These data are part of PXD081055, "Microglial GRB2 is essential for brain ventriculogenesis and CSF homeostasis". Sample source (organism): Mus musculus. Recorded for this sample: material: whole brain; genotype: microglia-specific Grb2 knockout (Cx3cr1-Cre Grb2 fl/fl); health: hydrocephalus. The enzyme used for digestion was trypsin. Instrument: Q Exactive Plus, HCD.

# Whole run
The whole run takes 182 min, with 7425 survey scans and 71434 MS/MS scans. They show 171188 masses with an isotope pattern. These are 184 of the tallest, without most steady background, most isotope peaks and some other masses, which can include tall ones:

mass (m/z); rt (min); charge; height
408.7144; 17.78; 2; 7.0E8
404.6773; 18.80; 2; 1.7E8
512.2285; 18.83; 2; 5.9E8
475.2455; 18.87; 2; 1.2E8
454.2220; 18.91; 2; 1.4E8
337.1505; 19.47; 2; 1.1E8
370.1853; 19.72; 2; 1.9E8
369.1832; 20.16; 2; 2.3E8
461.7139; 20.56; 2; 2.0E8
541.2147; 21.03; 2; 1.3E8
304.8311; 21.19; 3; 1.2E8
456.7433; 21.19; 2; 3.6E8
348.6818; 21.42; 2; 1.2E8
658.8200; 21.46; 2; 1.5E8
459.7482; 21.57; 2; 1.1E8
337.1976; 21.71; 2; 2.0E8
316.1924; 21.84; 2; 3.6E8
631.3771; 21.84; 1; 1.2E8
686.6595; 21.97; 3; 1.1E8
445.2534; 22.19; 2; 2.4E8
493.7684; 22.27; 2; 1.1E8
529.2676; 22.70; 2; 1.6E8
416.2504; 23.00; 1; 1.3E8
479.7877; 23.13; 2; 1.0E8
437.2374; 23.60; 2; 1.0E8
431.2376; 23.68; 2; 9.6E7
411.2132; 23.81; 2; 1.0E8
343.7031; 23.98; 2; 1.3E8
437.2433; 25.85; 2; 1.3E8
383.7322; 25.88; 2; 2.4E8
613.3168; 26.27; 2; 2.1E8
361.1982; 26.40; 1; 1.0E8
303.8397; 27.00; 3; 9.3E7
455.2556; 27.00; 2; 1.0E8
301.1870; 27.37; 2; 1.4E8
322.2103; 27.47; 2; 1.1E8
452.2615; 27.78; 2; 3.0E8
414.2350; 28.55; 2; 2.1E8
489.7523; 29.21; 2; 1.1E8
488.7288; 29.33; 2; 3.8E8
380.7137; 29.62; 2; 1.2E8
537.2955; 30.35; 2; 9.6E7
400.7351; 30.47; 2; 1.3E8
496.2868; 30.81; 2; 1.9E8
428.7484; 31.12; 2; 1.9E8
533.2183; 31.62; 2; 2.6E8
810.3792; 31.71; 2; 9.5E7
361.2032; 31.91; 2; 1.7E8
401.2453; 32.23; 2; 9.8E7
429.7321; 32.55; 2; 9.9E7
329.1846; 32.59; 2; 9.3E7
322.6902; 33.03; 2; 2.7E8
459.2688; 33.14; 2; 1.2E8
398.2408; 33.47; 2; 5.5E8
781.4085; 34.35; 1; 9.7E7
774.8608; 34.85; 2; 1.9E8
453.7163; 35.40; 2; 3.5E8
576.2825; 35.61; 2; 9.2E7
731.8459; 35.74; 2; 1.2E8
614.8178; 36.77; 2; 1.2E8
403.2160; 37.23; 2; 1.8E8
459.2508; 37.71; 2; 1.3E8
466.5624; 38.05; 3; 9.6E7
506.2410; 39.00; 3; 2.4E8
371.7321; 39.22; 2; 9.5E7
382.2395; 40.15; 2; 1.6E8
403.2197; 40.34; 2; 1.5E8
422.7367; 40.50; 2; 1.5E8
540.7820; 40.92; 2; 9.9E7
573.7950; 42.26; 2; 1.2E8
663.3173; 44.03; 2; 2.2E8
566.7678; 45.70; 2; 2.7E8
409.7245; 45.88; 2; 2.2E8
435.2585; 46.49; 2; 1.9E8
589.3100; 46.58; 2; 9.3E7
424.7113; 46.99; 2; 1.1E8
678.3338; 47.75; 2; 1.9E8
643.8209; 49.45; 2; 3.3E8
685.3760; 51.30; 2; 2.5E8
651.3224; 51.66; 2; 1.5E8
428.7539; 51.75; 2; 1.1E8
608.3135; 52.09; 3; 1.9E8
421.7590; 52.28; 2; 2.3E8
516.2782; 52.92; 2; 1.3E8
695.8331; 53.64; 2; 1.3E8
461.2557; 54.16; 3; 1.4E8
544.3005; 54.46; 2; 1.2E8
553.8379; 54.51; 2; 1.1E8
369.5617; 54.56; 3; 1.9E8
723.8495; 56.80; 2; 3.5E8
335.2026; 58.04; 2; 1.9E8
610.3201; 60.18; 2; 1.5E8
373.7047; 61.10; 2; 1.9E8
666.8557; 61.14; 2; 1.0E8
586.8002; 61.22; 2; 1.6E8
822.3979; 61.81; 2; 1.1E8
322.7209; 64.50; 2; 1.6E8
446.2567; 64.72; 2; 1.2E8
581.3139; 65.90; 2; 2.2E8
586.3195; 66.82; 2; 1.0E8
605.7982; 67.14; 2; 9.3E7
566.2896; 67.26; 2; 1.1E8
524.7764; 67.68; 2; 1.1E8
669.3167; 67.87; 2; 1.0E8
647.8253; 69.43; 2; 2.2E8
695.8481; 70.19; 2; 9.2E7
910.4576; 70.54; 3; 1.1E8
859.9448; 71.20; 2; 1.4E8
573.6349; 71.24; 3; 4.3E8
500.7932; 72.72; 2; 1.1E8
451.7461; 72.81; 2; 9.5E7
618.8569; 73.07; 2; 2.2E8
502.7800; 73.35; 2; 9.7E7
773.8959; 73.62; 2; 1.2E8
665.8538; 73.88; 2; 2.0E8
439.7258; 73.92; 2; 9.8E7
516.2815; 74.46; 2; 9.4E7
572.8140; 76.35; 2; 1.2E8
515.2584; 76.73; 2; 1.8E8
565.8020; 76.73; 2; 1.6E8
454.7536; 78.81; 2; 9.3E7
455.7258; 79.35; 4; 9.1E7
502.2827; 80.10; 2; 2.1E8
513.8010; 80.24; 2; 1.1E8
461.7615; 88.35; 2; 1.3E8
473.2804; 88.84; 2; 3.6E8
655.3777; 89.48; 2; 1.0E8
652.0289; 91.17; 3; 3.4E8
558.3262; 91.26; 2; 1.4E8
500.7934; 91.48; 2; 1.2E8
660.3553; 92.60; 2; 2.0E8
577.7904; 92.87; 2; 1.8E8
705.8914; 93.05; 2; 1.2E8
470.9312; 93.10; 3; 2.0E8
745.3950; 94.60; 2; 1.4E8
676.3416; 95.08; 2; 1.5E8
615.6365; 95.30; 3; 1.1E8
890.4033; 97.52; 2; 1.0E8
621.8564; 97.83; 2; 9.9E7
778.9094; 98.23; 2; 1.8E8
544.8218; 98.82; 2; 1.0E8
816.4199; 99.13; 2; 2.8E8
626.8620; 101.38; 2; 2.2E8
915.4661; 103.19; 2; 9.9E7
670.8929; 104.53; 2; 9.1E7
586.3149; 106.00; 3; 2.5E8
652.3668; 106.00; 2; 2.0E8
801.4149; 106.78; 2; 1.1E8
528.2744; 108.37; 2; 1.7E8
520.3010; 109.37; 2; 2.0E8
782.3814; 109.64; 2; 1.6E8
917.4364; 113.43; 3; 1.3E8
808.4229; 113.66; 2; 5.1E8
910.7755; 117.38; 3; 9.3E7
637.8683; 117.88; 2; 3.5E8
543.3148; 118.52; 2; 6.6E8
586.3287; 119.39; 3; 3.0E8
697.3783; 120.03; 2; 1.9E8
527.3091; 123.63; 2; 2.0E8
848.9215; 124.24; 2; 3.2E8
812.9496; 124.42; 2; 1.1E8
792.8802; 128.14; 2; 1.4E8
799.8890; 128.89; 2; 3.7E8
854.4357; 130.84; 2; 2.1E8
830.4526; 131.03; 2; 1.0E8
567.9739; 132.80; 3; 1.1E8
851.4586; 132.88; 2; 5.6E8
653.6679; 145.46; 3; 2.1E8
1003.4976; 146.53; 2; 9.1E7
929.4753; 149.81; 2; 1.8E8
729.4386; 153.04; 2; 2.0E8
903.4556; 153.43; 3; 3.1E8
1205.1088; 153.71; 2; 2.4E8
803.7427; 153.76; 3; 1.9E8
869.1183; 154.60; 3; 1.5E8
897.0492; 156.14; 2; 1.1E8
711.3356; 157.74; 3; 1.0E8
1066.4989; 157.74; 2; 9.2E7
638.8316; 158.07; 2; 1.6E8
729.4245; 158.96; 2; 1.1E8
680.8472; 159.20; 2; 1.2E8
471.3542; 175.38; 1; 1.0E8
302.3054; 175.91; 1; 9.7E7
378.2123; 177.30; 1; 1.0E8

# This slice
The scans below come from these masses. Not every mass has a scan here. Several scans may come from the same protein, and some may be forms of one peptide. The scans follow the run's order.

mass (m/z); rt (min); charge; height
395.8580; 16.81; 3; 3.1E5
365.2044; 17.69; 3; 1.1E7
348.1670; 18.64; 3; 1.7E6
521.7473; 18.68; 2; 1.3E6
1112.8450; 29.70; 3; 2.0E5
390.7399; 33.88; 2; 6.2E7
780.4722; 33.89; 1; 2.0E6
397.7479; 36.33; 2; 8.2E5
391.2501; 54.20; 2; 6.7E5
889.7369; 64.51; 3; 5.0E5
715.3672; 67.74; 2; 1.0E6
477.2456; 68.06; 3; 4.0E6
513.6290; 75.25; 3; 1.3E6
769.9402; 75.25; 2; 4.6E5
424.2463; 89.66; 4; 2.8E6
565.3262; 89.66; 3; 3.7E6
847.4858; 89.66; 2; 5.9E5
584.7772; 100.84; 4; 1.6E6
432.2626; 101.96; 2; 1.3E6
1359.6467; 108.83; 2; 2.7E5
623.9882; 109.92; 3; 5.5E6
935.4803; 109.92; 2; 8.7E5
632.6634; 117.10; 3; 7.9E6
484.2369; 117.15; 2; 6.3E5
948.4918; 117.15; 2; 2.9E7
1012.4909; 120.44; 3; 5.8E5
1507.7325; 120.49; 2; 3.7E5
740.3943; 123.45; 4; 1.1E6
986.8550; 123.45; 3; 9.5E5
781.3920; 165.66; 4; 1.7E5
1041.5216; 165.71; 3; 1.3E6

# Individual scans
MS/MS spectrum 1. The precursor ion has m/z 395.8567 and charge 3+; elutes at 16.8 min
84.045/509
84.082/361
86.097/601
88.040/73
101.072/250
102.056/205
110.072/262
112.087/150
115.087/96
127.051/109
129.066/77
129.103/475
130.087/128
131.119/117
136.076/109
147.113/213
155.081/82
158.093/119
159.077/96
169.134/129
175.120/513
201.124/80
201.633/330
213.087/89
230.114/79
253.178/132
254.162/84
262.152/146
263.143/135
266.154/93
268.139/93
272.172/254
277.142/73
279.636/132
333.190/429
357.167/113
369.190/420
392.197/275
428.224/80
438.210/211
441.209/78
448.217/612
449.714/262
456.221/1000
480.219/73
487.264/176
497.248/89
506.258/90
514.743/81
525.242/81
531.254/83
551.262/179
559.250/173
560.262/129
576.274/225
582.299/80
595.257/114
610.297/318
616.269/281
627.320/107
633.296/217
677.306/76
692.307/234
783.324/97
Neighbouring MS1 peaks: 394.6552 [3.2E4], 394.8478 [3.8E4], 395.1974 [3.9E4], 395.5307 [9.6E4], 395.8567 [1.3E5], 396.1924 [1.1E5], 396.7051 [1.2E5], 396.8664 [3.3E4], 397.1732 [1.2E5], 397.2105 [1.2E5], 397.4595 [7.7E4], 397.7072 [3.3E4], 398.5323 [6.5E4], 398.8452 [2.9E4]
Annotation: y1 +R at 175.120, y2 +S at 262.152, y3 +A at 333.190, y4 +D at 448.217, y5 +Q at 576.274, y6 +G at 633.296, b2 +RP at 254.162, b3 +D at 369.190, b4 +S at 456.221, b5^2 +P at 277.142, b6 +G at 610.297, y1-NH3 at 158.093, y5-NH3 at 559.250, y5-H2O^2 at 279.636, y6-NH3 at 616.269, y7-NH3^2 at 357.167, b4-H2O at 438.210, b5-H2O^2 at 268.139, a4 at 428.224, a6 at 582.299, internal PG at 155.081, internal AS at 159.077, internal PD at 213.087, imm. Q-NH3 at 84.045, imm. D at 88.040, imm. Q at 101.072, imm. R-NH3 at 112.087
Candidate sequences:
- RPDSPGQDASR 0.99

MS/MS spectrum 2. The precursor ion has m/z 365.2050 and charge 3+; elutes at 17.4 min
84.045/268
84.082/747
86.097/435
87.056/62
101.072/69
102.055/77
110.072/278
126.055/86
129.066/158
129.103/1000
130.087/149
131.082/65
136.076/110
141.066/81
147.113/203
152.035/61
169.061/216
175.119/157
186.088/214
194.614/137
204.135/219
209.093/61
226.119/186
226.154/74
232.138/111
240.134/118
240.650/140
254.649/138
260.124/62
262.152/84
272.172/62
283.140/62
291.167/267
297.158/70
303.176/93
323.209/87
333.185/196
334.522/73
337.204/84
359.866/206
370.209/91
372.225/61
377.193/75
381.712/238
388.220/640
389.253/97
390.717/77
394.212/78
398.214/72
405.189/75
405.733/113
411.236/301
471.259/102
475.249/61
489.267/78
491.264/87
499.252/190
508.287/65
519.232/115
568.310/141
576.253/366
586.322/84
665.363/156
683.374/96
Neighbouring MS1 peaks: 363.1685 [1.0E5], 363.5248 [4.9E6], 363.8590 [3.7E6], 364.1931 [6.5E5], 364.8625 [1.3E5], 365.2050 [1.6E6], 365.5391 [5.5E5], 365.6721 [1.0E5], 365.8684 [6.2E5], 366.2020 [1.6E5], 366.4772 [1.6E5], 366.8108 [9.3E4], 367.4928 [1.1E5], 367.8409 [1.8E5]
Annotation: y1 +K at 147.113, y2 +G at 204.135, y3 +S at 291.167, y4 +P at 388.220, y4^2 at 194.614, y5 +T at 489.267, y6 +P at 586.322, y7 +P at 683.374, y8^2 +P at 390.717, b2 +GQ at 186.088, b4 +KP at 411.236, b5 +P at 508.287, b5^2 at 254.649, b6^2 +P at 303.176, y1-H2O at 129.103, y1-NH3 at 130.087, y4-H2O at 370.209, y5-H2O at 471.259, y6-H2O at 568.310, y7-H2O at 665.363, y7-H2O^2 at 333.185, y8-H2O^2 at 381.712, b2-NH3 at 169.061, b3-NH3 at 297.158, b4-NH3 at 394.212, b5-NH3 at 491.264, internal KPP at 323.209, imm. Q-NH3 at 84.045, imm. K-NH3 at 84.082, imm. Q at 101.072
Candidate sequences:
- GQKPPPTPSGK 0.99

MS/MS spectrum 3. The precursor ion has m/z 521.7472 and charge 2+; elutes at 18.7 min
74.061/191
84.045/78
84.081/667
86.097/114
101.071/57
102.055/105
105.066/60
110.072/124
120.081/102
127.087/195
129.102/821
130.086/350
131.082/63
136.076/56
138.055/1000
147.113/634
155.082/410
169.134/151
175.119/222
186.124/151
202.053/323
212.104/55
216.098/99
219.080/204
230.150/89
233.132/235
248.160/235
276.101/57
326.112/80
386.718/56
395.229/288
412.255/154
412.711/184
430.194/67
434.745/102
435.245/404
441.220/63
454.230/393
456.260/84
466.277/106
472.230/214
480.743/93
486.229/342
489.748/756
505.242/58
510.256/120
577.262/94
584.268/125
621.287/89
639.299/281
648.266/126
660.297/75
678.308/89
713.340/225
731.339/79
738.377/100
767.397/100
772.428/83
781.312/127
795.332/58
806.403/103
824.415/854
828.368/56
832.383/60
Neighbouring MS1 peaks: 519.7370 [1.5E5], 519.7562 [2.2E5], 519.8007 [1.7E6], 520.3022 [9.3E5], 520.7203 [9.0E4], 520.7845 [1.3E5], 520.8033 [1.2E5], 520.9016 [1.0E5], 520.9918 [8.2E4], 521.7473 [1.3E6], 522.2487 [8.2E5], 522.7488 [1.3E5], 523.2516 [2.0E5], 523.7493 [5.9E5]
Annotation: y1 +K at 147.113, y2 +T at 248.160, y3 +F at 395.229, y4 +D at 510.256, y5 +E at 639.299, y6 +K at 767.397, y7 +G at 824.415, y7^2 at 412.711, y8^2 +M[Oxidation] at 486.229, b2 +AM[Oxidation] at 219.080, b3 +G at 276.101, b6 +KED at 648.266, b7 +F at 795.332, y1-H2O at 129.102, y1-NH3 at 130.086, y2-H2O at 230.150, y5-H2O at 621.287, y7-H2O at 806.403, y8-CH4SO^2 at 454.230, b2-CH4SO at 155.082, b3-CH4SO at 212.104, b6-CH4SO at 584.268, b7-CH4SO at 731.339, b8-CH4SO at 832.383, precursor-CH4SO^2 at 489.748, internal GKED at 430.194, imm. T at 74.061, imm. E-H2O at 84.045, imm. K-NH3 at 84.081, imm. E at 102.055, imm. F at 120.081
Candidate sequences:
- AM[Oxidation]GKEDFTK 0.99

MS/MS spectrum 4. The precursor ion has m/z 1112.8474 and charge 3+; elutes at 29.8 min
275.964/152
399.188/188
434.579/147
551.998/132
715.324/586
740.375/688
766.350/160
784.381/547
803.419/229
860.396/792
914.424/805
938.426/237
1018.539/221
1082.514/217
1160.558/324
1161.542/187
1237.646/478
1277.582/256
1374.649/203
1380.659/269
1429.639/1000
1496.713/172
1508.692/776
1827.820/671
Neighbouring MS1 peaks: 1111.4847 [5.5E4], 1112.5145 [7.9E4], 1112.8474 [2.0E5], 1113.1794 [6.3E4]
Annotation: y7 at 860.396, y13 at 1429.639, y13^2 at 715.324, y17 at 1827.820, b7 at 784.381, b15 at 1508.692, internal PEAT at 399.188
Candidate sequences:
- VPQESKDPAEGNGAQPEATPGDGDKPEETQEK selected as M+1 0.60

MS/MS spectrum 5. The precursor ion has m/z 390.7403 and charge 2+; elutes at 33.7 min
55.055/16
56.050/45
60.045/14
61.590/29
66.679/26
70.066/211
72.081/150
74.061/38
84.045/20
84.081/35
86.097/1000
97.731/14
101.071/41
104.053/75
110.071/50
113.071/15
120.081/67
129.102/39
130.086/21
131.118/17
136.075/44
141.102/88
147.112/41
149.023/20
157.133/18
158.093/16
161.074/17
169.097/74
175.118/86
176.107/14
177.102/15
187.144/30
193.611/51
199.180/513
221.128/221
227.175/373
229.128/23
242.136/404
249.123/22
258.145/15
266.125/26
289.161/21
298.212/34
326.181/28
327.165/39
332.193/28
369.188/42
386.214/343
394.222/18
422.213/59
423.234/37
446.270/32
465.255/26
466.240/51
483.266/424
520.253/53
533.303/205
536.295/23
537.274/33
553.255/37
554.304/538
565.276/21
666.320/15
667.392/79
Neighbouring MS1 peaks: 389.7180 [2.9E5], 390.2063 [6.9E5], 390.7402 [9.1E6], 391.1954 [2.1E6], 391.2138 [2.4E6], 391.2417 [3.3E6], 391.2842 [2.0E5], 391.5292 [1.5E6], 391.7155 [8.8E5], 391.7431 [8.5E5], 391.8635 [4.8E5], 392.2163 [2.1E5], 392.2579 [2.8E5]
Annotation: y1 +R at 175.118, y3 +GG at 289.161, y4 +P at 386.214, y4^2 at 193.611, y5 +P at 483.266, y5^2 at 242.136, y6 +A at 554.304, y7 +L at 667.392, b2 +IL at 227.175, b3 +A at 298.212, y1-NH3 at 158.093, y4-NH3 at 369.188, y5-NH3 at 466.240, y6-NH3 at 537.274, a2 at 199.180, internal AP-CO at 141.102, internal AP at 169.097, imm. P at 70.066, imm. L/I at 86.097
Candidate sequences:
- ILAPPGGR 0.99

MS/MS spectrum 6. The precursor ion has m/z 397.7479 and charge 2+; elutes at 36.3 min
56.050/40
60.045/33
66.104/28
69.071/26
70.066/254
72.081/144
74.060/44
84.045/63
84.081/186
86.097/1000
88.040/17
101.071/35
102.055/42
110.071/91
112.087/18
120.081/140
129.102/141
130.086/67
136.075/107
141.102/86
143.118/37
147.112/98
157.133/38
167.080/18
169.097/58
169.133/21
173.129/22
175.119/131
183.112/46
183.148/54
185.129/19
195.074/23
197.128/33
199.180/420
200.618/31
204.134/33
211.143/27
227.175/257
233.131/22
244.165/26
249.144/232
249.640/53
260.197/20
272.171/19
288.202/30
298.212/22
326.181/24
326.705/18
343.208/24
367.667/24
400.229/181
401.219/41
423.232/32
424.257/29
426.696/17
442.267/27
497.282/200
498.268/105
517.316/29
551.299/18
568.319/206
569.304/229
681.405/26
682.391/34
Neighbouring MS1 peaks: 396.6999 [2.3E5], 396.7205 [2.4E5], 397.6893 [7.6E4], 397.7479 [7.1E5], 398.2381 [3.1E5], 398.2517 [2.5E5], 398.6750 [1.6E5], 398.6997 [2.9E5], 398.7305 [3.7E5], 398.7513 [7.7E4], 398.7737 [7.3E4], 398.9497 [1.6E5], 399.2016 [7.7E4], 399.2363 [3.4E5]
Annotation: y4 at 400.229, y4^2 at 200.618, y5 +P at 497.282, y5^2 at 249.144, y6 +A at 568.319, y7 +L at 681.405, b2 +IL at 227.175, b3 +A at 298.212, a2 at 199.180, internal AP-CO at 141.102, internal LA-CO at 157.133, internal AP at 169.097, internal LA at 185.129, imm. P at 70.066, imm. L/I at 86.097
Candidate sequences:
- ILAPPGGR[Methyl] 0.30

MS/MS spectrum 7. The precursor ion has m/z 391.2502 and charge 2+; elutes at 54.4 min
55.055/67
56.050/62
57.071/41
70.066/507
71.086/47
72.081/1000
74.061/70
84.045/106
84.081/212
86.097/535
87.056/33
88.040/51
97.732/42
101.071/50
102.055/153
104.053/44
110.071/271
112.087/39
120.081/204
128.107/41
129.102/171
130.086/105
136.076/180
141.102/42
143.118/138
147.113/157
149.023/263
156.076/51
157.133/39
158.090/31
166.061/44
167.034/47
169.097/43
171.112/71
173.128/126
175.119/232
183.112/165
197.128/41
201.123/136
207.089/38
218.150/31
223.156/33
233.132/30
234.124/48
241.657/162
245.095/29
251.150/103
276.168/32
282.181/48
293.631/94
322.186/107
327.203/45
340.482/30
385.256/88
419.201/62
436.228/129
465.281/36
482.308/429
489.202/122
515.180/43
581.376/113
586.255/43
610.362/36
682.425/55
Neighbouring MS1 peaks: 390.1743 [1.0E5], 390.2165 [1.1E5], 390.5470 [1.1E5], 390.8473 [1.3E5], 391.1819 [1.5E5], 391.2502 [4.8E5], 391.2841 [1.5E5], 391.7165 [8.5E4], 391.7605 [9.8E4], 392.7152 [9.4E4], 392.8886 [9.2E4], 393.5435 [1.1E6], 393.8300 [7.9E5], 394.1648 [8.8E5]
Annotation: y1 +R at 175.119, y3 +PL at 385.256, y4 +P at 482.308, y4^2 at 241.657, y5 +V at 581.376, y6 +T at 682.425, b2 +VT at 201.123, y1-NH3 at 158.090, y4-NH3 at 465.281, b2-H2O at 183.112, b3-H2O at 282.181, a2 at 173.128, internal VP at 197.128, imm. P at 70.066, imm. V at 72.081, imm. T at 74.061, imm. L/I at 86.097, imm. R-NH3 at 112.087
Candidate sequences:
- VTVPPLR 0.98

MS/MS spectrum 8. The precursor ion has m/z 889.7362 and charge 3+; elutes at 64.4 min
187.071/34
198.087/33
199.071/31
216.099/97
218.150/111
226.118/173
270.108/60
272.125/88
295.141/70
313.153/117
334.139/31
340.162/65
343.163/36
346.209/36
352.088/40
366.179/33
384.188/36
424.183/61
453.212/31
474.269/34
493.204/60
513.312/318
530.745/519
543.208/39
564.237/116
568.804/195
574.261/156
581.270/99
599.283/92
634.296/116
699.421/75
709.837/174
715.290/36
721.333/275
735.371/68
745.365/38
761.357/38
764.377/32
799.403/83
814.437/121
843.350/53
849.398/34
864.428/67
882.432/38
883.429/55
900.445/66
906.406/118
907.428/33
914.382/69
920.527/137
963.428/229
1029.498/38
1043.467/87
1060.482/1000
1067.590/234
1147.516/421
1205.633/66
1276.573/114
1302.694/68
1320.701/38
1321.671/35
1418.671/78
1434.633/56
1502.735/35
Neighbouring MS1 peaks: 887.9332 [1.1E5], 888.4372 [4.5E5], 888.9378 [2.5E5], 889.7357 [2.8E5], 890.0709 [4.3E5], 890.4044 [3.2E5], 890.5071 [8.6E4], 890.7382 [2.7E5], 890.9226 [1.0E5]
Annotation: y2 +AK at 218.150, y3 +Q at 346.209, y4 +Q at 474.269, y5 +C[Carbamidomethyl] at 634.296, y6 +S at 721.333, y7 +Q at 849.398, y8 +G at 906.406, y9 +G at 963.428, y10 +P at 1060.482, y10^2 at 530.745, y11 +S at 1147.516, y11^2 at 574.261, y12 +E at 1276.573, y14 +GT at 1434.633, b2 +QS at 216.099, b3 +P at 313.153, b6 +QSA at 599.283, b8 +SL at 799.403, b9 +T at 900.445, y10-NH3 at 1043.467, b2-H2O at 198.087, b2-NH3 at 199.071, b3-H2O at 295.141, b4-NH3 at 424.183, b6-H2O at 581.270, b9-H2O at 882.432, b9-NH3 at 883.429, b10-H2O at 1029.498, internal GE at 187.071, internal PQ at 226.118, internal FGE at 334.139, internal PGGQ at 340.162, internal PQSA at 384.188
Candidate sequences:
- QSPQSASLTFGEGTESPGGQSC[Carbamidomethyl]QQAK 0.99

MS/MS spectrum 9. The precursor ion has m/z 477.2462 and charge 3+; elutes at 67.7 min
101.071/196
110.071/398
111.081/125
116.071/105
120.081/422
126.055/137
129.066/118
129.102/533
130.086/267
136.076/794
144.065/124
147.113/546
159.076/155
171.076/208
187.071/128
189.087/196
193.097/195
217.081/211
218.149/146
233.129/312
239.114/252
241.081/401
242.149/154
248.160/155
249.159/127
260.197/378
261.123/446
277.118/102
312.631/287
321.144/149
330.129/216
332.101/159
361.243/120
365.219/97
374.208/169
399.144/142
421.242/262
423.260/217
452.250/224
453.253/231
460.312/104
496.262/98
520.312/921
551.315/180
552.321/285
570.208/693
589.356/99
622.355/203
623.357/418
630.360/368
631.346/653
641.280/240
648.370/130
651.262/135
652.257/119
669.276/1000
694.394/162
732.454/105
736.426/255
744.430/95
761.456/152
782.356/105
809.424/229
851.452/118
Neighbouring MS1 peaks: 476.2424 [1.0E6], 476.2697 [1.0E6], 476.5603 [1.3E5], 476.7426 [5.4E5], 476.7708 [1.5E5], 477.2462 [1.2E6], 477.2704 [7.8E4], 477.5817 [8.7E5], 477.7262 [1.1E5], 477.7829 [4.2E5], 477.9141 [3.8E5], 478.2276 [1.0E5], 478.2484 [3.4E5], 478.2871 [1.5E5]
Annotation: y1 +K at 147.113, y2 +L at 260.197, y3 +Y at 423.260, y4 +P at 520.312, y5 +Q at 648.370, y6 +L at 761.456, b2 +TH at 239.114, b3 +C[Carbamidomethyl] at 399.144, b5 +GN at 570.208, b6 +V at 669.276, b7 +L at 782.356, y1-H2O at 129.102, y1-NH3 at 130.086, y5-NH3 at 631.346, y6-NH3 at 744.430, b6-H2O at 651.262, a6 at 641.280, internal PY-CO at 233.129, internal LQ at 242.149, internal PY at 261.123, internal C[Carbamidomethyl]GN at 332.101, internal PYL at 374.208, imm. Q at 101.071, imm. H at 110.071, imm. Y at 136.076
Candidate sequences:
- THC[Carbamidomethyl]GNVLQPYLK 0.99

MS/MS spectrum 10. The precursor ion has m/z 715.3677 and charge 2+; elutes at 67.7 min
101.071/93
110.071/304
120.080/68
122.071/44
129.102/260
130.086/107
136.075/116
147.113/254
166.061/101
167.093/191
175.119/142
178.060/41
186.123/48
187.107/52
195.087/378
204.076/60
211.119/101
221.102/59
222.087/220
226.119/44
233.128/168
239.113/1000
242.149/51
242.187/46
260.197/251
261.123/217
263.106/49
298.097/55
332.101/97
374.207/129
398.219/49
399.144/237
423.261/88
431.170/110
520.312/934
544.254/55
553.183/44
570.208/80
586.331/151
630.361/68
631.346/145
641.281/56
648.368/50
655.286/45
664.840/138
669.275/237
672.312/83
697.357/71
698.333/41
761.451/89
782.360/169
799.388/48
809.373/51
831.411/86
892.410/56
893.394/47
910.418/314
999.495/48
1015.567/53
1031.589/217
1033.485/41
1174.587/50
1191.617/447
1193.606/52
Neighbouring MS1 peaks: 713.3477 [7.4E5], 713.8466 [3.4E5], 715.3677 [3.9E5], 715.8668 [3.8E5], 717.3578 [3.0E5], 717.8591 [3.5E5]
The same neutral mass as scan 9, at another charge and at about the same time. Recurring here: scan 9's b6, b7, y1, y2, y3, y4, y5 and y6.
Annotation: y1 +K at 147.113, y2 +L at 260.197, y3 +Y at 423.261, y4 +P at 520.312, y5 +Q at 648.368, y6 +L at 761.451, y9 +GNV at 1031.589, y10 +C[Carbamidomethyl] at 1191.617, y11^2 +H at 664.840, b2 +TH at 239.113, b3 +C[Carbamidomethyl] at 399.144, b5 +GN at 570.208, b6 +V at 669.275, b7 +L at 782.360, b8 +Q at 910.418, y1-H2O at 129.102, y1-NH3 at 130.086, y2-H2O at 242.187, y5-NH3 at 631.346, y10-NH3 at 1174.587, b2-H2O at 221.102, b5-NH3 at 553.183, b8-H2O at 892.410, b8-NH3 at 893.394, a2 at 211.119, a6 at 641.281, internal QP at 226.119, internal PY-CO at 233.128, internal LQ at 242.149, internal PY at 261.123, internal HC[Carbamidomethyl] at 298.097, internal C[Carbamidomethyl]GN at 332.101, internal PYL at 374.207, internal C[Carbamidomethyl]GNV at 431.170, imm. Q at 101.071, imm. H at 110.071, imm. Y at 136.075
Candidate sequences:
- THC[Carbamidomethyl]GNVLQPYLK 0.99

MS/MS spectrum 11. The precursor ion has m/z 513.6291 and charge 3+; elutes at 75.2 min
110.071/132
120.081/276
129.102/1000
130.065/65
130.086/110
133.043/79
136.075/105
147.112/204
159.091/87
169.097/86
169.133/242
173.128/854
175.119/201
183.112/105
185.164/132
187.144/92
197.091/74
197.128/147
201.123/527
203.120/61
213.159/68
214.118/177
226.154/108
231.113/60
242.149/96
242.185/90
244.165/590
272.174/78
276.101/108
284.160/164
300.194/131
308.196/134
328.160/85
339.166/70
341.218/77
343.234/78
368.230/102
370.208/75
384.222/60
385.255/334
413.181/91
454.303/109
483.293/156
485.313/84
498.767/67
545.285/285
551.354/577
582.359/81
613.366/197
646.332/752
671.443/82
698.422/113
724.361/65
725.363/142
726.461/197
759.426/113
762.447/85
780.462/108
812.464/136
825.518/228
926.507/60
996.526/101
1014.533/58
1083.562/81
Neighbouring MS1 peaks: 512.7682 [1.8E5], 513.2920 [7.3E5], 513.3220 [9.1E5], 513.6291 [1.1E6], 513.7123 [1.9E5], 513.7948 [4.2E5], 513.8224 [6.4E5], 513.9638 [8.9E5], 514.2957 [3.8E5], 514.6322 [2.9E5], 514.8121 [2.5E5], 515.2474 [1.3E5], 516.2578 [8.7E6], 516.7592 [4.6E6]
Annotation: y1 +R at 175.119, y3 +PL at 385.255, y4 +C[Carbamidomethyl] at 545.285, y5 +T at 646.332, y9 at 1014.533, b2 +LK at 242.185, b8 at 780.462, y3-NH3 at 368.230, y9-H2O at 996.526, y9-H2O^2 at 498.767, y10-H2O at 1083.562, b8-H2O at 762.447, internal PVS at 284.160, imm. C(cam) at 133.043
Candidate sequences:
- LKPVSPGTITC[Carbamidomethyl]PLR 0.99

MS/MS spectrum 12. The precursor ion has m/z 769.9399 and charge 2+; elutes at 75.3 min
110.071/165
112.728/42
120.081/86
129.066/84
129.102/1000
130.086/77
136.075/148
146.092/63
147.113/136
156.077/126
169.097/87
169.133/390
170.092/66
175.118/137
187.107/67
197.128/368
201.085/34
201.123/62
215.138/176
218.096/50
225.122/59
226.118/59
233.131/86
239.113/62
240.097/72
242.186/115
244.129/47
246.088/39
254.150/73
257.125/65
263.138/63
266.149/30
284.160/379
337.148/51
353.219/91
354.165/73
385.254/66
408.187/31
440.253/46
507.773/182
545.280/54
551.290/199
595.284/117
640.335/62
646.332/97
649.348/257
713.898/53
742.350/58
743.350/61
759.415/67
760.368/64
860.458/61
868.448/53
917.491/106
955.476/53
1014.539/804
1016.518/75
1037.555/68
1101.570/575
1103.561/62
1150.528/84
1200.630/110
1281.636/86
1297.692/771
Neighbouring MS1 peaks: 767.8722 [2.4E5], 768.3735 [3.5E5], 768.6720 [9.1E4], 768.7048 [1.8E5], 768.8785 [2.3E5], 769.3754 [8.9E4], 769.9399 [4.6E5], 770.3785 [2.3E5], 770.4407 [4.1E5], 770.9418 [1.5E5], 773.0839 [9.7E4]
Same neutral mass as scan 11, at another charge and at about the same time. The peaks in common include scan 11's b2, y1, y3, y4, y5 and y9.
Annotation: y1 +R at 175.118, y3 +PL at 385.254, y4 +C[Carbamidomethyl] at 545.280, y5 +T at 646.332, y6 +I at 759.415, y7 +T at 860.458, y8 +G at 917.491, y9 +P at 1014.539, y9^2 at 507.773, y10 +S at 1101.570, y10^2 at 551.290, y11 +V at 1200.630, y12 +P at 1297.692, y12^2 at 649.348, b2 +LK at 242.186, internal VS-H2O at 169.097, internal PV-CO at 169.133, internal VS at 187.107, internal PV at 197.128, internal TI at 215.138, internal PVS-H2O at 266.149, internal PVS at 284.160
Candidate sequences:
- LKPVSPGTITC[Carbamidomethyl]PLR 0.99

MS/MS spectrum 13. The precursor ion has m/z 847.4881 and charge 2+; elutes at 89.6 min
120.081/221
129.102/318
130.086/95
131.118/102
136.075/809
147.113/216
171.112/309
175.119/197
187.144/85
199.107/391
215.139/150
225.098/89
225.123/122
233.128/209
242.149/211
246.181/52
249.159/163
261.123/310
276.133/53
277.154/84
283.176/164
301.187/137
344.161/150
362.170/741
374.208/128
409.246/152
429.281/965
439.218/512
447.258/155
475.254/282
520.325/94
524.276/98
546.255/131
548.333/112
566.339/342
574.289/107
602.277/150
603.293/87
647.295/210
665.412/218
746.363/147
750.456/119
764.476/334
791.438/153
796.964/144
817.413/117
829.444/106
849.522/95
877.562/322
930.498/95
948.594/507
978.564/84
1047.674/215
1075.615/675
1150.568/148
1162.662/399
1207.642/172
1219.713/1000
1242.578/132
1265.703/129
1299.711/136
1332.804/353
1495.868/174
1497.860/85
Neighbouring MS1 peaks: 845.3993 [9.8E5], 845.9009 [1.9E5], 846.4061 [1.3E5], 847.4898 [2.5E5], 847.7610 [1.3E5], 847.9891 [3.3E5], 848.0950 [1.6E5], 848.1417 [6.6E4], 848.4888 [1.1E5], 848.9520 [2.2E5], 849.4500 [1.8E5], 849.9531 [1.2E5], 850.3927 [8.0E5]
Annotation: y1 +K at 147.113, y4 +PGK at 429.281, y5 +H at 566.339, y6 +V at 665.412, y7 +V at 764.476, y8 +I at 877.562, y9 +A at 948.594, y10 +V at 1047.674, y12 +GD at 1219.713, y13 +L at 1332.804, y14 +Y at 1495.868, y15^2 +P at 796.964, b2 +TP at 199.107, b3 +Y at 362.170, b4 +L at 475.254, b6 +GD at 647.295, b7 +V at 746.363, b8 +A at 817.413, b9 +I at 930.498, b12 +VVH at 1265.703, y1-H2O at 129.102, y1-NH3 at 130.086, b3-H2O at 344.161, a2 at 171.112, a4 at 447.258, internal PY-CO at 233.128, internal YL-CO at 249.159, internal PY at 261.123, internal YL at 277.154, internal PGK at 283.176, internal PYL at 374.208, internal PYLGD at 546.255, imm. Y at 136.075
Candidate sequences:
- TPYLGDVAIVVHPGKK 0.99
Further peaks fit a co-eluting peptide: IQTDTC[Carbamidomethyl]HSTVVHSPEVYSVIIR, 3+, precursor 847.76. Ions: y1 at 175.119, b2 at 242.149, y7 at 849.522, y8 at 978.564, y9 at 1075.615, b11 at 1242.578, y11 at 1299.711

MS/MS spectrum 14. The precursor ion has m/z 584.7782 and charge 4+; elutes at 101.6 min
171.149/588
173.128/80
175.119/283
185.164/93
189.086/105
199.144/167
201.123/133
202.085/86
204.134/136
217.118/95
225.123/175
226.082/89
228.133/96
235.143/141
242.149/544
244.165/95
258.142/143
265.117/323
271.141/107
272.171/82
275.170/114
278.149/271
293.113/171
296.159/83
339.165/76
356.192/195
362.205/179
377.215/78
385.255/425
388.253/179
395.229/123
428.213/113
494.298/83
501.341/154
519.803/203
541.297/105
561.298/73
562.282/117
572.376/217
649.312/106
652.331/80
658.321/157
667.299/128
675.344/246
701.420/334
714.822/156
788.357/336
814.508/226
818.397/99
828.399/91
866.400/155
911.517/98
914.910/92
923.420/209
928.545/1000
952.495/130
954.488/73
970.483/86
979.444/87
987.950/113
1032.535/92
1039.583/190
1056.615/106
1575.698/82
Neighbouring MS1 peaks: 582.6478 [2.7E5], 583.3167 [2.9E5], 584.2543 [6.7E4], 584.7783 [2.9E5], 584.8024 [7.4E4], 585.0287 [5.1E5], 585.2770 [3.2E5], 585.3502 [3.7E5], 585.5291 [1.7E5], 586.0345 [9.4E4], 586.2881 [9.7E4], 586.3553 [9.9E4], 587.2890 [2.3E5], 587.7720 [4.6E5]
Annotation: y1 +R at 175.119, y3 +PL at 385.255, y13^2 at 714.822, y14 +F at 1575.698, y14^2 at 788.357, y16^2 +GV at 866.400, y17^2 +N at 923.420, y18^2 +E at 987.950, b2 +VV at 199.144, b3 +Y at 362.205, y17-NH3^2 at 914.910, y18-NH3^2 at 979.444, a2 at 171.149, internal NGV at 271.141
Candidate sequences:
- VVYENGVFM[Oxidation]CAEGTGKFCPLR 0.90

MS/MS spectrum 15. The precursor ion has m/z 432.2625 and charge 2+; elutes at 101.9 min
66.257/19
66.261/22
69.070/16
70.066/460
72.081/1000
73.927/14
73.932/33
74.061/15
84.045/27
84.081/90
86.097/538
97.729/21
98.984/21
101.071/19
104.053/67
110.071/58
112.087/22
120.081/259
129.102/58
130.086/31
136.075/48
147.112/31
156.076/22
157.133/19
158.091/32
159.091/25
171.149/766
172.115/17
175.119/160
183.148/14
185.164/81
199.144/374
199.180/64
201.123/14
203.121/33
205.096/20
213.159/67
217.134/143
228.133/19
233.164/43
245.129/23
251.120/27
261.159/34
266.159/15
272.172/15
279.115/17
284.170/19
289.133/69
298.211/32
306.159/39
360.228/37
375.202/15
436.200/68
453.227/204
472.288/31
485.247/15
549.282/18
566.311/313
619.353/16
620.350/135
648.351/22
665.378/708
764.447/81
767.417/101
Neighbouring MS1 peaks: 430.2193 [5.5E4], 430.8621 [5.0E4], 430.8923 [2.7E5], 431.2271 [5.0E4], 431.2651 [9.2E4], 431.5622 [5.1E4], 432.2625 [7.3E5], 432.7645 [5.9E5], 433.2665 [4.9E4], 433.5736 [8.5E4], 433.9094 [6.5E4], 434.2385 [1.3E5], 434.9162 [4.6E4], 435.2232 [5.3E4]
Annotation: y1 +R at 175.119, y2 +M at 306.159, y3 +F at 453.227, y4 +L at 566.311, y5 +V at 665.378, y6 +V at 764.447, b2 +VV at 199.144, b3 +V at 298.211, y1-NH3 at 158.091, y2-NH3 at 289.133, y3-NH3 at 436.200, y4-NH3 at 549.282, y5-NH3 at 648.351, a2 at 171.149, internal VL-CO at 185.164, internal VL at 213.159, internal LF-CO at 233.164, internal FM-CO at 251.120, internal LF at 261.159, internal FM at 279.115, internal VLF at 360.228, imm. V at 72.081, imm. L/I at 86.097, imm. M at 104.053, imm. R-NH3 at 112.087, imm. F at 120.081
Candidate sequences:
- VVVLFMR 0.99

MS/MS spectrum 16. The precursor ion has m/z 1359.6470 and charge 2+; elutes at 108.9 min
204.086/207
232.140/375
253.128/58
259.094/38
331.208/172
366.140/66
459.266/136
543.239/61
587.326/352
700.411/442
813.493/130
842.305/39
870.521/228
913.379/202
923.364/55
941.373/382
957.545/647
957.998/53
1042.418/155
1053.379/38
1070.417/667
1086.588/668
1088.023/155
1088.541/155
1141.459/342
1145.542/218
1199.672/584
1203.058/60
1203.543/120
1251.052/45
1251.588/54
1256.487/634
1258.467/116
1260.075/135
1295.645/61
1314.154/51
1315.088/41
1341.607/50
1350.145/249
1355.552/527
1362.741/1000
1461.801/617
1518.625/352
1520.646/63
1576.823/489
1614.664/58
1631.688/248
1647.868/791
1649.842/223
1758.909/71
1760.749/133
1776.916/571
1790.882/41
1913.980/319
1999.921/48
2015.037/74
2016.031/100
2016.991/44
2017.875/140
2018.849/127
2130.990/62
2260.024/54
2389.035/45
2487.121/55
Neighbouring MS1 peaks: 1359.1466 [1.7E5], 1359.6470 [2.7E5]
Annotation: y2 +GR at 232.140, y3 +V at 331.208, y4 +Q at 459.266, y5 +Q at 587.326, y6 +I at 700.411, y7 +I at 813.493, y8 +G at 870.521, y9 +S at 957.545, y10 +E at 1086.588, y11 +I at 1199.672, y12 +Y at 1362.741, y13 +V at 1461.801, y14 +D at 1576.823, y15 +A at 1647.868, y16 +E at 1776.916, y17 +H at 1913.980, y18 +T at 2015.037, y19^2 +C[Carbamidomethyl] at 1088.023, y20^2 +D at 1145.542, y21^2 +D at 1203.058, y22^2 +N at 1260.075, b5 at 543.239, b8 +C[Carbamidomethyl]TH at 941.373, b9 +E at 1070.417, b10 +A at 1141.459, b11 +D at 1256.487, b12 +V at 1355.552, b13 +Y at 1518.625, b14 +I at 1631.688, b15 +E at 1760.749, b18 +SGI at 2017.875, b19 +I at 2130.990, y16-H2O at 1758.909, y22-H2O^2 at 1251.052, b8-H2O at 923.364, b9-NH3 at 1053.379, b14-NH3 at 1614.664, a8 at 913.379, a9 at 1042.418, precursor-H2O^2 at 1350.145, y18+i at 2016.031
Candidate sequences:
- VVNDDC[Carbamidomethyl]THEADVYIESGIIQQVGR selected as M+1 0.99

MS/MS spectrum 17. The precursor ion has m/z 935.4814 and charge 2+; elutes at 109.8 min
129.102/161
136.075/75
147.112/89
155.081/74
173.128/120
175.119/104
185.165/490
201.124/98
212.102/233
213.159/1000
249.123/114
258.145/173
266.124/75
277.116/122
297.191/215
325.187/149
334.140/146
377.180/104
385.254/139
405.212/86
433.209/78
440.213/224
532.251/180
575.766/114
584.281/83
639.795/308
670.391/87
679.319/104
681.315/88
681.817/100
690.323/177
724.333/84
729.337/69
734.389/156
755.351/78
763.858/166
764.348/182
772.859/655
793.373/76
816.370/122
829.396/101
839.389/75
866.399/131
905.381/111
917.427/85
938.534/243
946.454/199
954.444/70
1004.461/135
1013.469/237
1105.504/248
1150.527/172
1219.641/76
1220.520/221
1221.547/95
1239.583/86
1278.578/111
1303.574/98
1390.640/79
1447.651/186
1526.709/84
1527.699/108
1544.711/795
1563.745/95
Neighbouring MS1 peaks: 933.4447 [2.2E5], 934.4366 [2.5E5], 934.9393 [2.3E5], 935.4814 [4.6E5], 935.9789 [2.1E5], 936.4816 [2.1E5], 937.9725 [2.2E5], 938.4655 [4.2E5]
Annotation: y4 at 532.251, y5 +F at 679.319, y6 +H at 816.370, y7 +T at 917.427, y8 +S at 1004.461, y9 +T at 1105.504, y10 +D at 1220.520, y12 +GI at 1390.640, y13 +G at 1447.651, y13^2 at 724.333, y14 +P at 1544.711, y14^2 at 772.859, y15^2 +I at 829.396, b2 +LV at 213.159, y2-H2O at 249.123, y3-H2O at 377.180, y14-H2O at 1526.709, y14-H2O^2 at 763.858, y14-NH3^2 at 764.348, a2 at 185.165, internal PG at 155.081, internal PGG at 212.102, internal HQ at 266.124, internal IPGG at 325.187, internal PGGID at 440.213
Candidate sequences:
- LVIPGGIDTSTHFHQTF 0.99

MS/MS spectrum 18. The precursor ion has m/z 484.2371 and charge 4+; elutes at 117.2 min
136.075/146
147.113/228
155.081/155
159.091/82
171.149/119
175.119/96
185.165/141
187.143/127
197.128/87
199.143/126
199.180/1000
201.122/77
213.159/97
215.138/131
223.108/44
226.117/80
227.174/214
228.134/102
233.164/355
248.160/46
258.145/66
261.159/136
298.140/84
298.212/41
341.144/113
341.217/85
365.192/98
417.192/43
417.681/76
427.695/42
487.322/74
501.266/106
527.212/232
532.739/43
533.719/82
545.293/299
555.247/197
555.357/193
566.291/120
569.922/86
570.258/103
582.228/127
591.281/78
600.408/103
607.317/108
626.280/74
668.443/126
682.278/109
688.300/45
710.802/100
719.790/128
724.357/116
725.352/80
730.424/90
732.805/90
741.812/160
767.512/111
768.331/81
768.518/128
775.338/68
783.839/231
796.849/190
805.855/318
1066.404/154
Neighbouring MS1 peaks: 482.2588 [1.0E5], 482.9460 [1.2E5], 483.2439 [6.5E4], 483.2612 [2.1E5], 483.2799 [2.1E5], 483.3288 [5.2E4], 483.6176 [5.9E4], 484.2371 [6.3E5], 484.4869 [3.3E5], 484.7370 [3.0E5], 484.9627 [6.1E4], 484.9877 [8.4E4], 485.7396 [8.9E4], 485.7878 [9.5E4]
Annotation: y1 +K at 147.113, y2 +T at 248.160, y5 +PEA at 545.293, y10^2 at 591.281, y13^2 +DAD at 741.812, y15^2 +GA at 805.855, y16^4 +P at 427.695, b2 +II at 227.174, y9-H2O^2 at 532.739, y14-H2O^2 at 768.331, y15-H2O^2 at 796.849, a2 at 199.180, internal PGA at 226.117, internal PEA at 298.140, internal VVV at 298.212, internal PGAD at 341.144, internal PGADAD at 527.212, imm. W at 159.091
Candidate sequences:
- IIPGADADVVVWDPEATK and a calcium ion in place of two protons (+37.947 Da), position not fixed by the fragments 0.40

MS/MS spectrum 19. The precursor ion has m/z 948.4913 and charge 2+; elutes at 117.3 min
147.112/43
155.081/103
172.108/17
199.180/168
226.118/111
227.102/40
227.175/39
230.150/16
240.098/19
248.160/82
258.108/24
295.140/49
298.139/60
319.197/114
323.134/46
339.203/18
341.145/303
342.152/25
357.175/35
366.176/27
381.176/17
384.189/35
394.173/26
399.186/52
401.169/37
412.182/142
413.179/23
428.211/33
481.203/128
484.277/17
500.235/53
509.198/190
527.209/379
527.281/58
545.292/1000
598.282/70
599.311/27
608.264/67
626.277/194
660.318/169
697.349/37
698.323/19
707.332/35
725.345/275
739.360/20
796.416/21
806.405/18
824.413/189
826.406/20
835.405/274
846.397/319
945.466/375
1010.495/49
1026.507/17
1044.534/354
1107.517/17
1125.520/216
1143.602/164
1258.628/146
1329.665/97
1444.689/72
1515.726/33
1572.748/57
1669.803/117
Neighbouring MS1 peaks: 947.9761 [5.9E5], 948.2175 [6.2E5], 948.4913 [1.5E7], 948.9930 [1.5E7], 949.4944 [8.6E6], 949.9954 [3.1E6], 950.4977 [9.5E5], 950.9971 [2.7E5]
Annotation: y1 +K at 147.112, y2 +T at 248.160, y3 +A at 319.197, y5 +PE at 545.292, y6 +D at 660.318, y7 +W at 846.397, y8 +V at 945.466, y9 +V at 1044.534, y10 +V at 1143.602, y11 +D at 1258.628, y12 +A at 1329.665, y13 +D at 1444.689, y14 +A at 1515.726, y15 +G at 1572.748, y16 +P at 1669.803, y16^2 at 835.405, b2 +II at 227.175, y2-H2O at 230.150, y5-H2O at 527.281, y16-H2O^2 at 826.406, a2 at 199.180, internal PG at 155.081, internal PGA at 226.118, internal PE at 227.102, internal ADA at 258.108, internal PEA at 298.139, internal IPGA at 339.203, internal PGAD at 341.145, internal PEAT at 399.186, internal PGADA at 412.182, internal PGADAD at 527.209
Candidate sequences:
- IIPGADADVVVWDPEATK 0.99

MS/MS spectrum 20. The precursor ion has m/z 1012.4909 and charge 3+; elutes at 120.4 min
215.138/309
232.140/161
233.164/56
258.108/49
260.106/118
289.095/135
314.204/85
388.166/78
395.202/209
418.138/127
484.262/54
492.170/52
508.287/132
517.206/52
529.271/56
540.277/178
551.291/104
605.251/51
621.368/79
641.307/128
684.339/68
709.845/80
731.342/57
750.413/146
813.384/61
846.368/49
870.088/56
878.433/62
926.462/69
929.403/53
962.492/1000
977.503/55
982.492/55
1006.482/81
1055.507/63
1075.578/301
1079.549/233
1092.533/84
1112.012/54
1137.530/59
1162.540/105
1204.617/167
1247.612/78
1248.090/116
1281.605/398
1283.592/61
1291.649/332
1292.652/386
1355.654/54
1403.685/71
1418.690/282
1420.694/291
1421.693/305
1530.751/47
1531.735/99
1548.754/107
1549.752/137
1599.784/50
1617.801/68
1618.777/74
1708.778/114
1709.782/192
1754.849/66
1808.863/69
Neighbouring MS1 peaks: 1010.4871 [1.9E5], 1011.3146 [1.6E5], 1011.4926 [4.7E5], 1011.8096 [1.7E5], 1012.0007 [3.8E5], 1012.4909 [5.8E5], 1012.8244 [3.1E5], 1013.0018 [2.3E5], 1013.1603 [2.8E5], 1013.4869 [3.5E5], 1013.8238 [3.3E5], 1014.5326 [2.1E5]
Annotation: y4 at 484.262, y6 +AE at 684.339, y7 +E at 813.384, y8 +L at 926.462, y9 +E at 1055.507, y11 +PE at 1281.605, y11^2 at 641.307, y12^2 +H at 709.845, y14 +IS at 1618.777, y20^2 at 1112.012, y21^2 +T at 1162.540, y23^2 +GI at 1247.612, b15 at 1530.751, b16 +S at 1617.801, b17 +H at 1754.849, b16-H2O at 1599.784, precursor-H2O^3 at 1006.482
Candidate sequences:
- EALDLGITGPEGIEISHPEELEAEATHR with a sodium ion in place of a proton (+21.982 Da) (unlocalised) 0.40

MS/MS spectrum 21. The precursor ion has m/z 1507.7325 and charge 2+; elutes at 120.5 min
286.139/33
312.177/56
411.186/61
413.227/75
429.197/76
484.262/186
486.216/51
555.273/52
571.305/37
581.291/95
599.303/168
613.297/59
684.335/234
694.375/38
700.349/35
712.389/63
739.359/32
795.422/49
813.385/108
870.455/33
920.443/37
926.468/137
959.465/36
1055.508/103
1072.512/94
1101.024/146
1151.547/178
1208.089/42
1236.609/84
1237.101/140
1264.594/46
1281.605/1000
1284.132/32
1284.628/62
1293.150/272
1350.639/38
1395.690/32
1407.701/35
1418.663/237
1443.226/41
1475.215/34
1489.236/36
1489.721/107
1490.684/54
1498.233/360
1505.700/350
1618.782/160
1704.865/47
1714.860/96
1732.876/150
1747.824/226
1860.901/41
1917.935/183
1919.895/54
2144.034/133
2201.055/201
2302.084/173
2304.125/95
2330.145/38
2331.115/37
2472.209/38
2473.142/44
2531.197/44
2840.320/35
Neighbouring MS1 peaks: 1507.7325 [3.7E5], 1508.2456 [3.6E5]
Annotation: y2 +HR at 312.177, y3 +T at 413.227, y4 +A at 484.262, y5 +E at 613.297, y6 +A at 684.335, y7 +E at 813.385, y8 +L at 926.468, y9 +E at 1055.508, y11 +PE at 1281.605, y12 +H at 1418.663, y13 +S at 1505.700, y14 +I at 1618.782, y15 +E at 1747.824, y16 +I at 1860.901, y17 +G at 1917.935, y17^2 at 959.465, y19 +PE at 2144.034, y19^2 at 1072.512, y20^2 +G at 1101.024, y21 +T at 2302.084, y21^2 at 1151.547, y22^2 +I at 1208.089, y23 +G at 2472.209, y23^2 at 1236.609, y24^2 +L at 1293.150, y25^2 +D at 1350.639, b4 at 429.197, b6 +LG at 599.303, b7 +I at 712.389, b9 +TG at 870.455, b14 at 1395.690, b17 +ISH at 1732.876, b22 at 2330.145, y11-NH3 at 1264.594, y24-H2O^2 at 1284.132, y24-NH3^2 at 1284.628, b4-H2O at 411.186, b6-H2O at 581.291, b7-H2O at 694.375, b8-H2O at 795.422, b17-H2O at 1714.860, a6 at 571.305, precursor-H2O^2 at 1498.233, internal DLG at 286.139, y23^2+i at 1237.101
Candidate sequences:
- EALDLGITGPEGIEISHPEELEAEATHR selected as M+1 0.90

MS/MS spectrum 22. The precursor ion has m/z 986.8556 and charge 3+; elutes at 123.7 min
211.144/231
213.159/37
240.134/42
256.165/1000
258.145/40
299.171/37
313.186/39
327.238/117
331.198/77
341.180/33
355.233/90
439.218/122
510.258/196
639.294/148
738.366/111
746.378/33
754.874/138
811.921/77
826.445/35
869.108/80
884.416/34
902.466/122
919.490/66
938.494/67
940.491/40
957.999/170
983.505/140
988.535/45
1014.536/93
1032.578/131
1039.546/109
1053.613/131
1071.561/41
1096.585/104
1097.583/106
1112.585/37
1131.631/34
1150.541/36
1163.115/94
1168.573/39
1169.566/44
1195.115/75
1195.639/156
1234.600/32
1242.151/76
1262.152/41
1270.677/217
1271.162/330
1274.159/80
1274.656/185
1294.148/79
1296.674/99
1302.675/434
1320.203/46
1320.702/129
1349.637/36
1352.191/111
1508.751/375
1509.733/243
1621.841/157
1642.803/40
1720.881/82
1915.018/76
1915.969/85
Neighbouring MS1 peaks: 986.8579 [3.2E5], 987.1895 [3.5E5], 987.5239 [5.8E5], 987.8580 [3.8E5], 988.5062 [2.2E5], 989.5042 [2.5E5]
Annotation: y3 +YEK at 439.218, y4 +A at 510.258, y5 +E at 639.294, y6 +V at 738.366, y8 +SL at 938.494, y9 +T at 1039.546, y10 +E at 1168.573, y11 +K at 1296.674, y13 +PD at 1508.751, y13^2 at 754.874, y14 +L at 1621.841, y15 +V at 1720.881, y17 +GH at 1915.018, y17^2 at 957.999, y18^2 +I at 1014.536, y21^2 +TM[Oxidation]I at 1195.115, y23^2 +GT at 1274.159, y24^2 +G at 1302.675, y25^2 +V at 1352.191, b3 +AAL at 256.165, b4 +V at 355.233, y2-H2O at 258.145, y10-H2O at 1150.541, y13-NH3^2 at 746.378, y21-CH4SO^2 at 1163.115, y23-CH4SO^2 at 1242.151, y24-NH3^2 at 1294.148, y25-CH4SO^2 at 1320.203, a4 at 327.238, internal LP at 211.144, internal LV at 213.159, internal PDK at 341.180, y23^2+i at 1274.656, y25-CH4SO^2+i at 1320.702
Candidate sequences:
- AALVGGTTM[Oxidation]IIGHVLPDKETSLVEAYEK 0.99

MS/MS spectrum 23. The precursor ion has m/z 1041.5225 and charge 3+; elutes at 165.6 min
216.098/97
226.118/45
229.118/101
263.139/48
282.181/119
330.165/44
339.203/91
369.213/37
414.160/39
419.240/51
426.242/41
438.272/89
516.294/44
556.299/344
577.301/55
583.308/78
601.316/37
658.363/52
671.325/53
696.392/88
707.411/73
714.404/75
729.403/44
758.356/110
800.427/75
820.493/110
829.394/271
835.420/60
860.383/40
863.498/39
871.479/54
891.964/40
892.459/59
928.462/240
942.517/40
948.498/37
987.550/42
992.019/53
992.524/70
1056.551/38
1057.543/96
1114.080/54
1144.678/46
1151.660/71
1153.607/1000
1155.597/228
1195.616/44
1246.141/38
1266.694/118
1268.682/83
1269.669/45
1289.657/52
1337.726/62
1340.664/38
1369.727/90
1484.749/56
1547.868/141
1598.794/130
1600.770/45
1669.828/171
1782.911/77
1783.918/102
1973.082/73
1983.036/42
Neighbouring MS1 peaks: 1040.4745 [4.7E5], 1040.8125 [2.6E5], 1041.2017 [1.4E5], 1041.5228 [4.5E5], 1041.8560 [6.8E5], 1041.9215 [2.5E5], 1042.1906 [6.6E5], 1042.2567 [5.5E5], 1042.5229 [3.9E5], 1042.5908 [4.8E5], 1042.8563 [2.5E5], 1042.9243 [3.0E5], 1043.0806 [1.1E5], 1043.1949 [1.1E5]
Annotation: y2 +PF at 263.139, y3 +R at 419.240, y4 +H at 556.299, y5 +D at 671.325, y6 +S at 758.356, y7 +A at 829.394, y8 +V at 928.462, y10 +NI at 1155.597, y11 +L at 1268.682, y12 +T at 1369.727, y13 +D at 1484.749, y14 +N at 1598.794, y15 +A at 1669.828, y15^2 at 835.420, y16 +L at 1782.911, y16^2 at 891.964, y17^2 +L at 948.498, y18 +S at 1983.036, y18^2 at 992.019, y19^2 +M at 1057.543, y20^2 +L at 1114.080, y21^2 +Y at 1195.616, y22^2 +T at 1246.141, y23^2 +S at 1289.657, b2 +LD at 229.118, b3 +T at 330.165, internal TN at 216.098, y16^2+i at 892.459, y18^2+i at 992.524, y16+i at 1783.918
Candidate sequences:
- LDTNTSTYLMSLLANDTLNIVASDHRPF 0.99

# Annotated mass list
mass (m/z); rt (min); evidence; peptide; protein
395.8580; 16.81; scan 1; RPDSPGQDASR; Amer2
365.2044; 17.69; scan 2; GQKPPPTPSGK; Farp1
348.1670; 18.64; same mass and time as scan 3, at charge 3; AM[Oxidation]GKEDFTK; Dpysl5
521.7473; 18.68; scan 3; AM[Oxidation]GKEDFTK; Dpysl5
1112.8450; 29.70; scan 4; VPQESKDPAEGNGAQPEATPGDGDKPEETQEK selected as M+1 (uncertain); Ganab, if the peptide is right
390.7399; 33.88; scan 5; ILAPPGGR; Dpysl5
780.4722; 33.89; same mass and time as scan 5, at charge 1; ILAPPGGR; Dpysl5
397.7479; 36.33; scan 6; ILAPPGGR[Methyl] (only a guess); Dpysl5, if the peptide is right
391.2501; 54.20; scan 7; VTVPPLR; Dpysl5
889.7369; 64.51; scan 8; QSPQSASLTFGEGTESPGGQSC[Carbamidomethyl]QQAK; Farp1
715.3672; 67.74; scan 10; THC[Carbamidomethyl]GNVLQPYLK; Phyhip
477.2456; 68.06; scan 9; THC[Carbamidomethyl]GNVLQPYLK; Phyhip
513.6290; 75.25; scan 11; LKPVSPGTITC[Carbamidomethyl]PLR; Amer2
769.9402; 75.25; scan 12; LKPVSPGTITC[Carbamidomethyl]PLR; Amer2
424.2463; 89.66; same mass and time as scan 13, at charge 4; TPYLGDVAIVVHPGKK; Dpysl5
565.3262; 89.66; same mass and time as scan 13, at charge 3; TPYLGDVAIVVHPGKK; Dpysl5
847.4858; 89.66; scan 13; TPYLGDVAIVVHPGKK; Dpysl5
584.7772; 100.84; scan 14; VVYENGVFM[Oxidation]CAEGTGKFCPLR; Dpysl5
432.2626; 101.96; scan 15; VVVLFMR; Grm3
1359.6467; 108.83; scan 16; VVNDDC[Carbamidomethyl]THEADVYIESGIIQQVGR selected as M+1; Dpysl5
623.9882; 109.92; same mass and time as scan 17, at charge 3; LVIPGGIDTSTHFHQTF; Dpysl5
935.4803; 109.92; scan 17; LVIPGGIDTSTHFHQTF; Dpysl5
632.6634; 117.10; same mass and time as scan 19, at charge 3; IIPGADADVVVWDPEATK; Dpysl5
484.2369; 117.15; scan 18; IIPGADADVVVWDPEATK plus a calcium ion in place of two protons (+37.947 Da), site not determined (only a guess); Dpysl5, if the peptide is right
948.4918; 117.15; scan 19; IIPGADADVVVWDPEATK; Dpysl5
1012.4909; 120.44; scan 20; EALDLGITGPEGIEISHPEELEAEATHR, carrying a sodium ion in place of a proton (+21.982 Da) at an undetermined site (only a guess); Dpysl5, if the peptide is right
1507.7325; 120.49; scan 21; EALDLGITGPEGIEISHPEELEAEATHR selected as M+1; Dpysl5
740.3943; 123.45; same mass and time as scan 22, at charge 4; AALVGGTTM[Oxidation]IIGHVLPDKETSLVEAYEK; Dpysl5
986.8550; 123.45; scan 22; AALVGGTTM[Oxidation]IIGHVLPDKETSLVEAYEK; Dpysl5
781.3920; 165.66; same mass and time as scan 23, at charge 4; LDTNTSTYLMSLLANDTLNIVASDHRPF; Dpysl5
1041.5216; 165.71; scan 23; LDTNTSTYLMSLLANDTLNIVASDHRPF; Dpysl5

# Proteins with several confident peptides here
- Scans 1, 11 and 12: 2 peptides of APC membrane recruitment protein 2 (Amer2, Q8CCJ4). These scans cover residues 241-251 and 585-598 of its 672 residues.
- Scans 2 and 8: 2 peptides of FERM, ARHGEF and pleckstrin domain-containing protein 1 (Farp1, F8VPU2). These scans cover residues 28-38 and 388-413 of its 1048 residues.
- Scans 3, 5, 7, 13, 14, 16, 17, 19, 21, 22 and 23: 11 peptides of Dihydropyrimidinase-related protein 5 (Dpysl5, Q9EQF6). These scans cover residues 17-40, 57-73, 88-115, 204-231, 295-329, 335-343, 394-411, 445-465, 490-505 and 552-559 of its 564 residues. Scans 6, 18 and 20 may belong here too.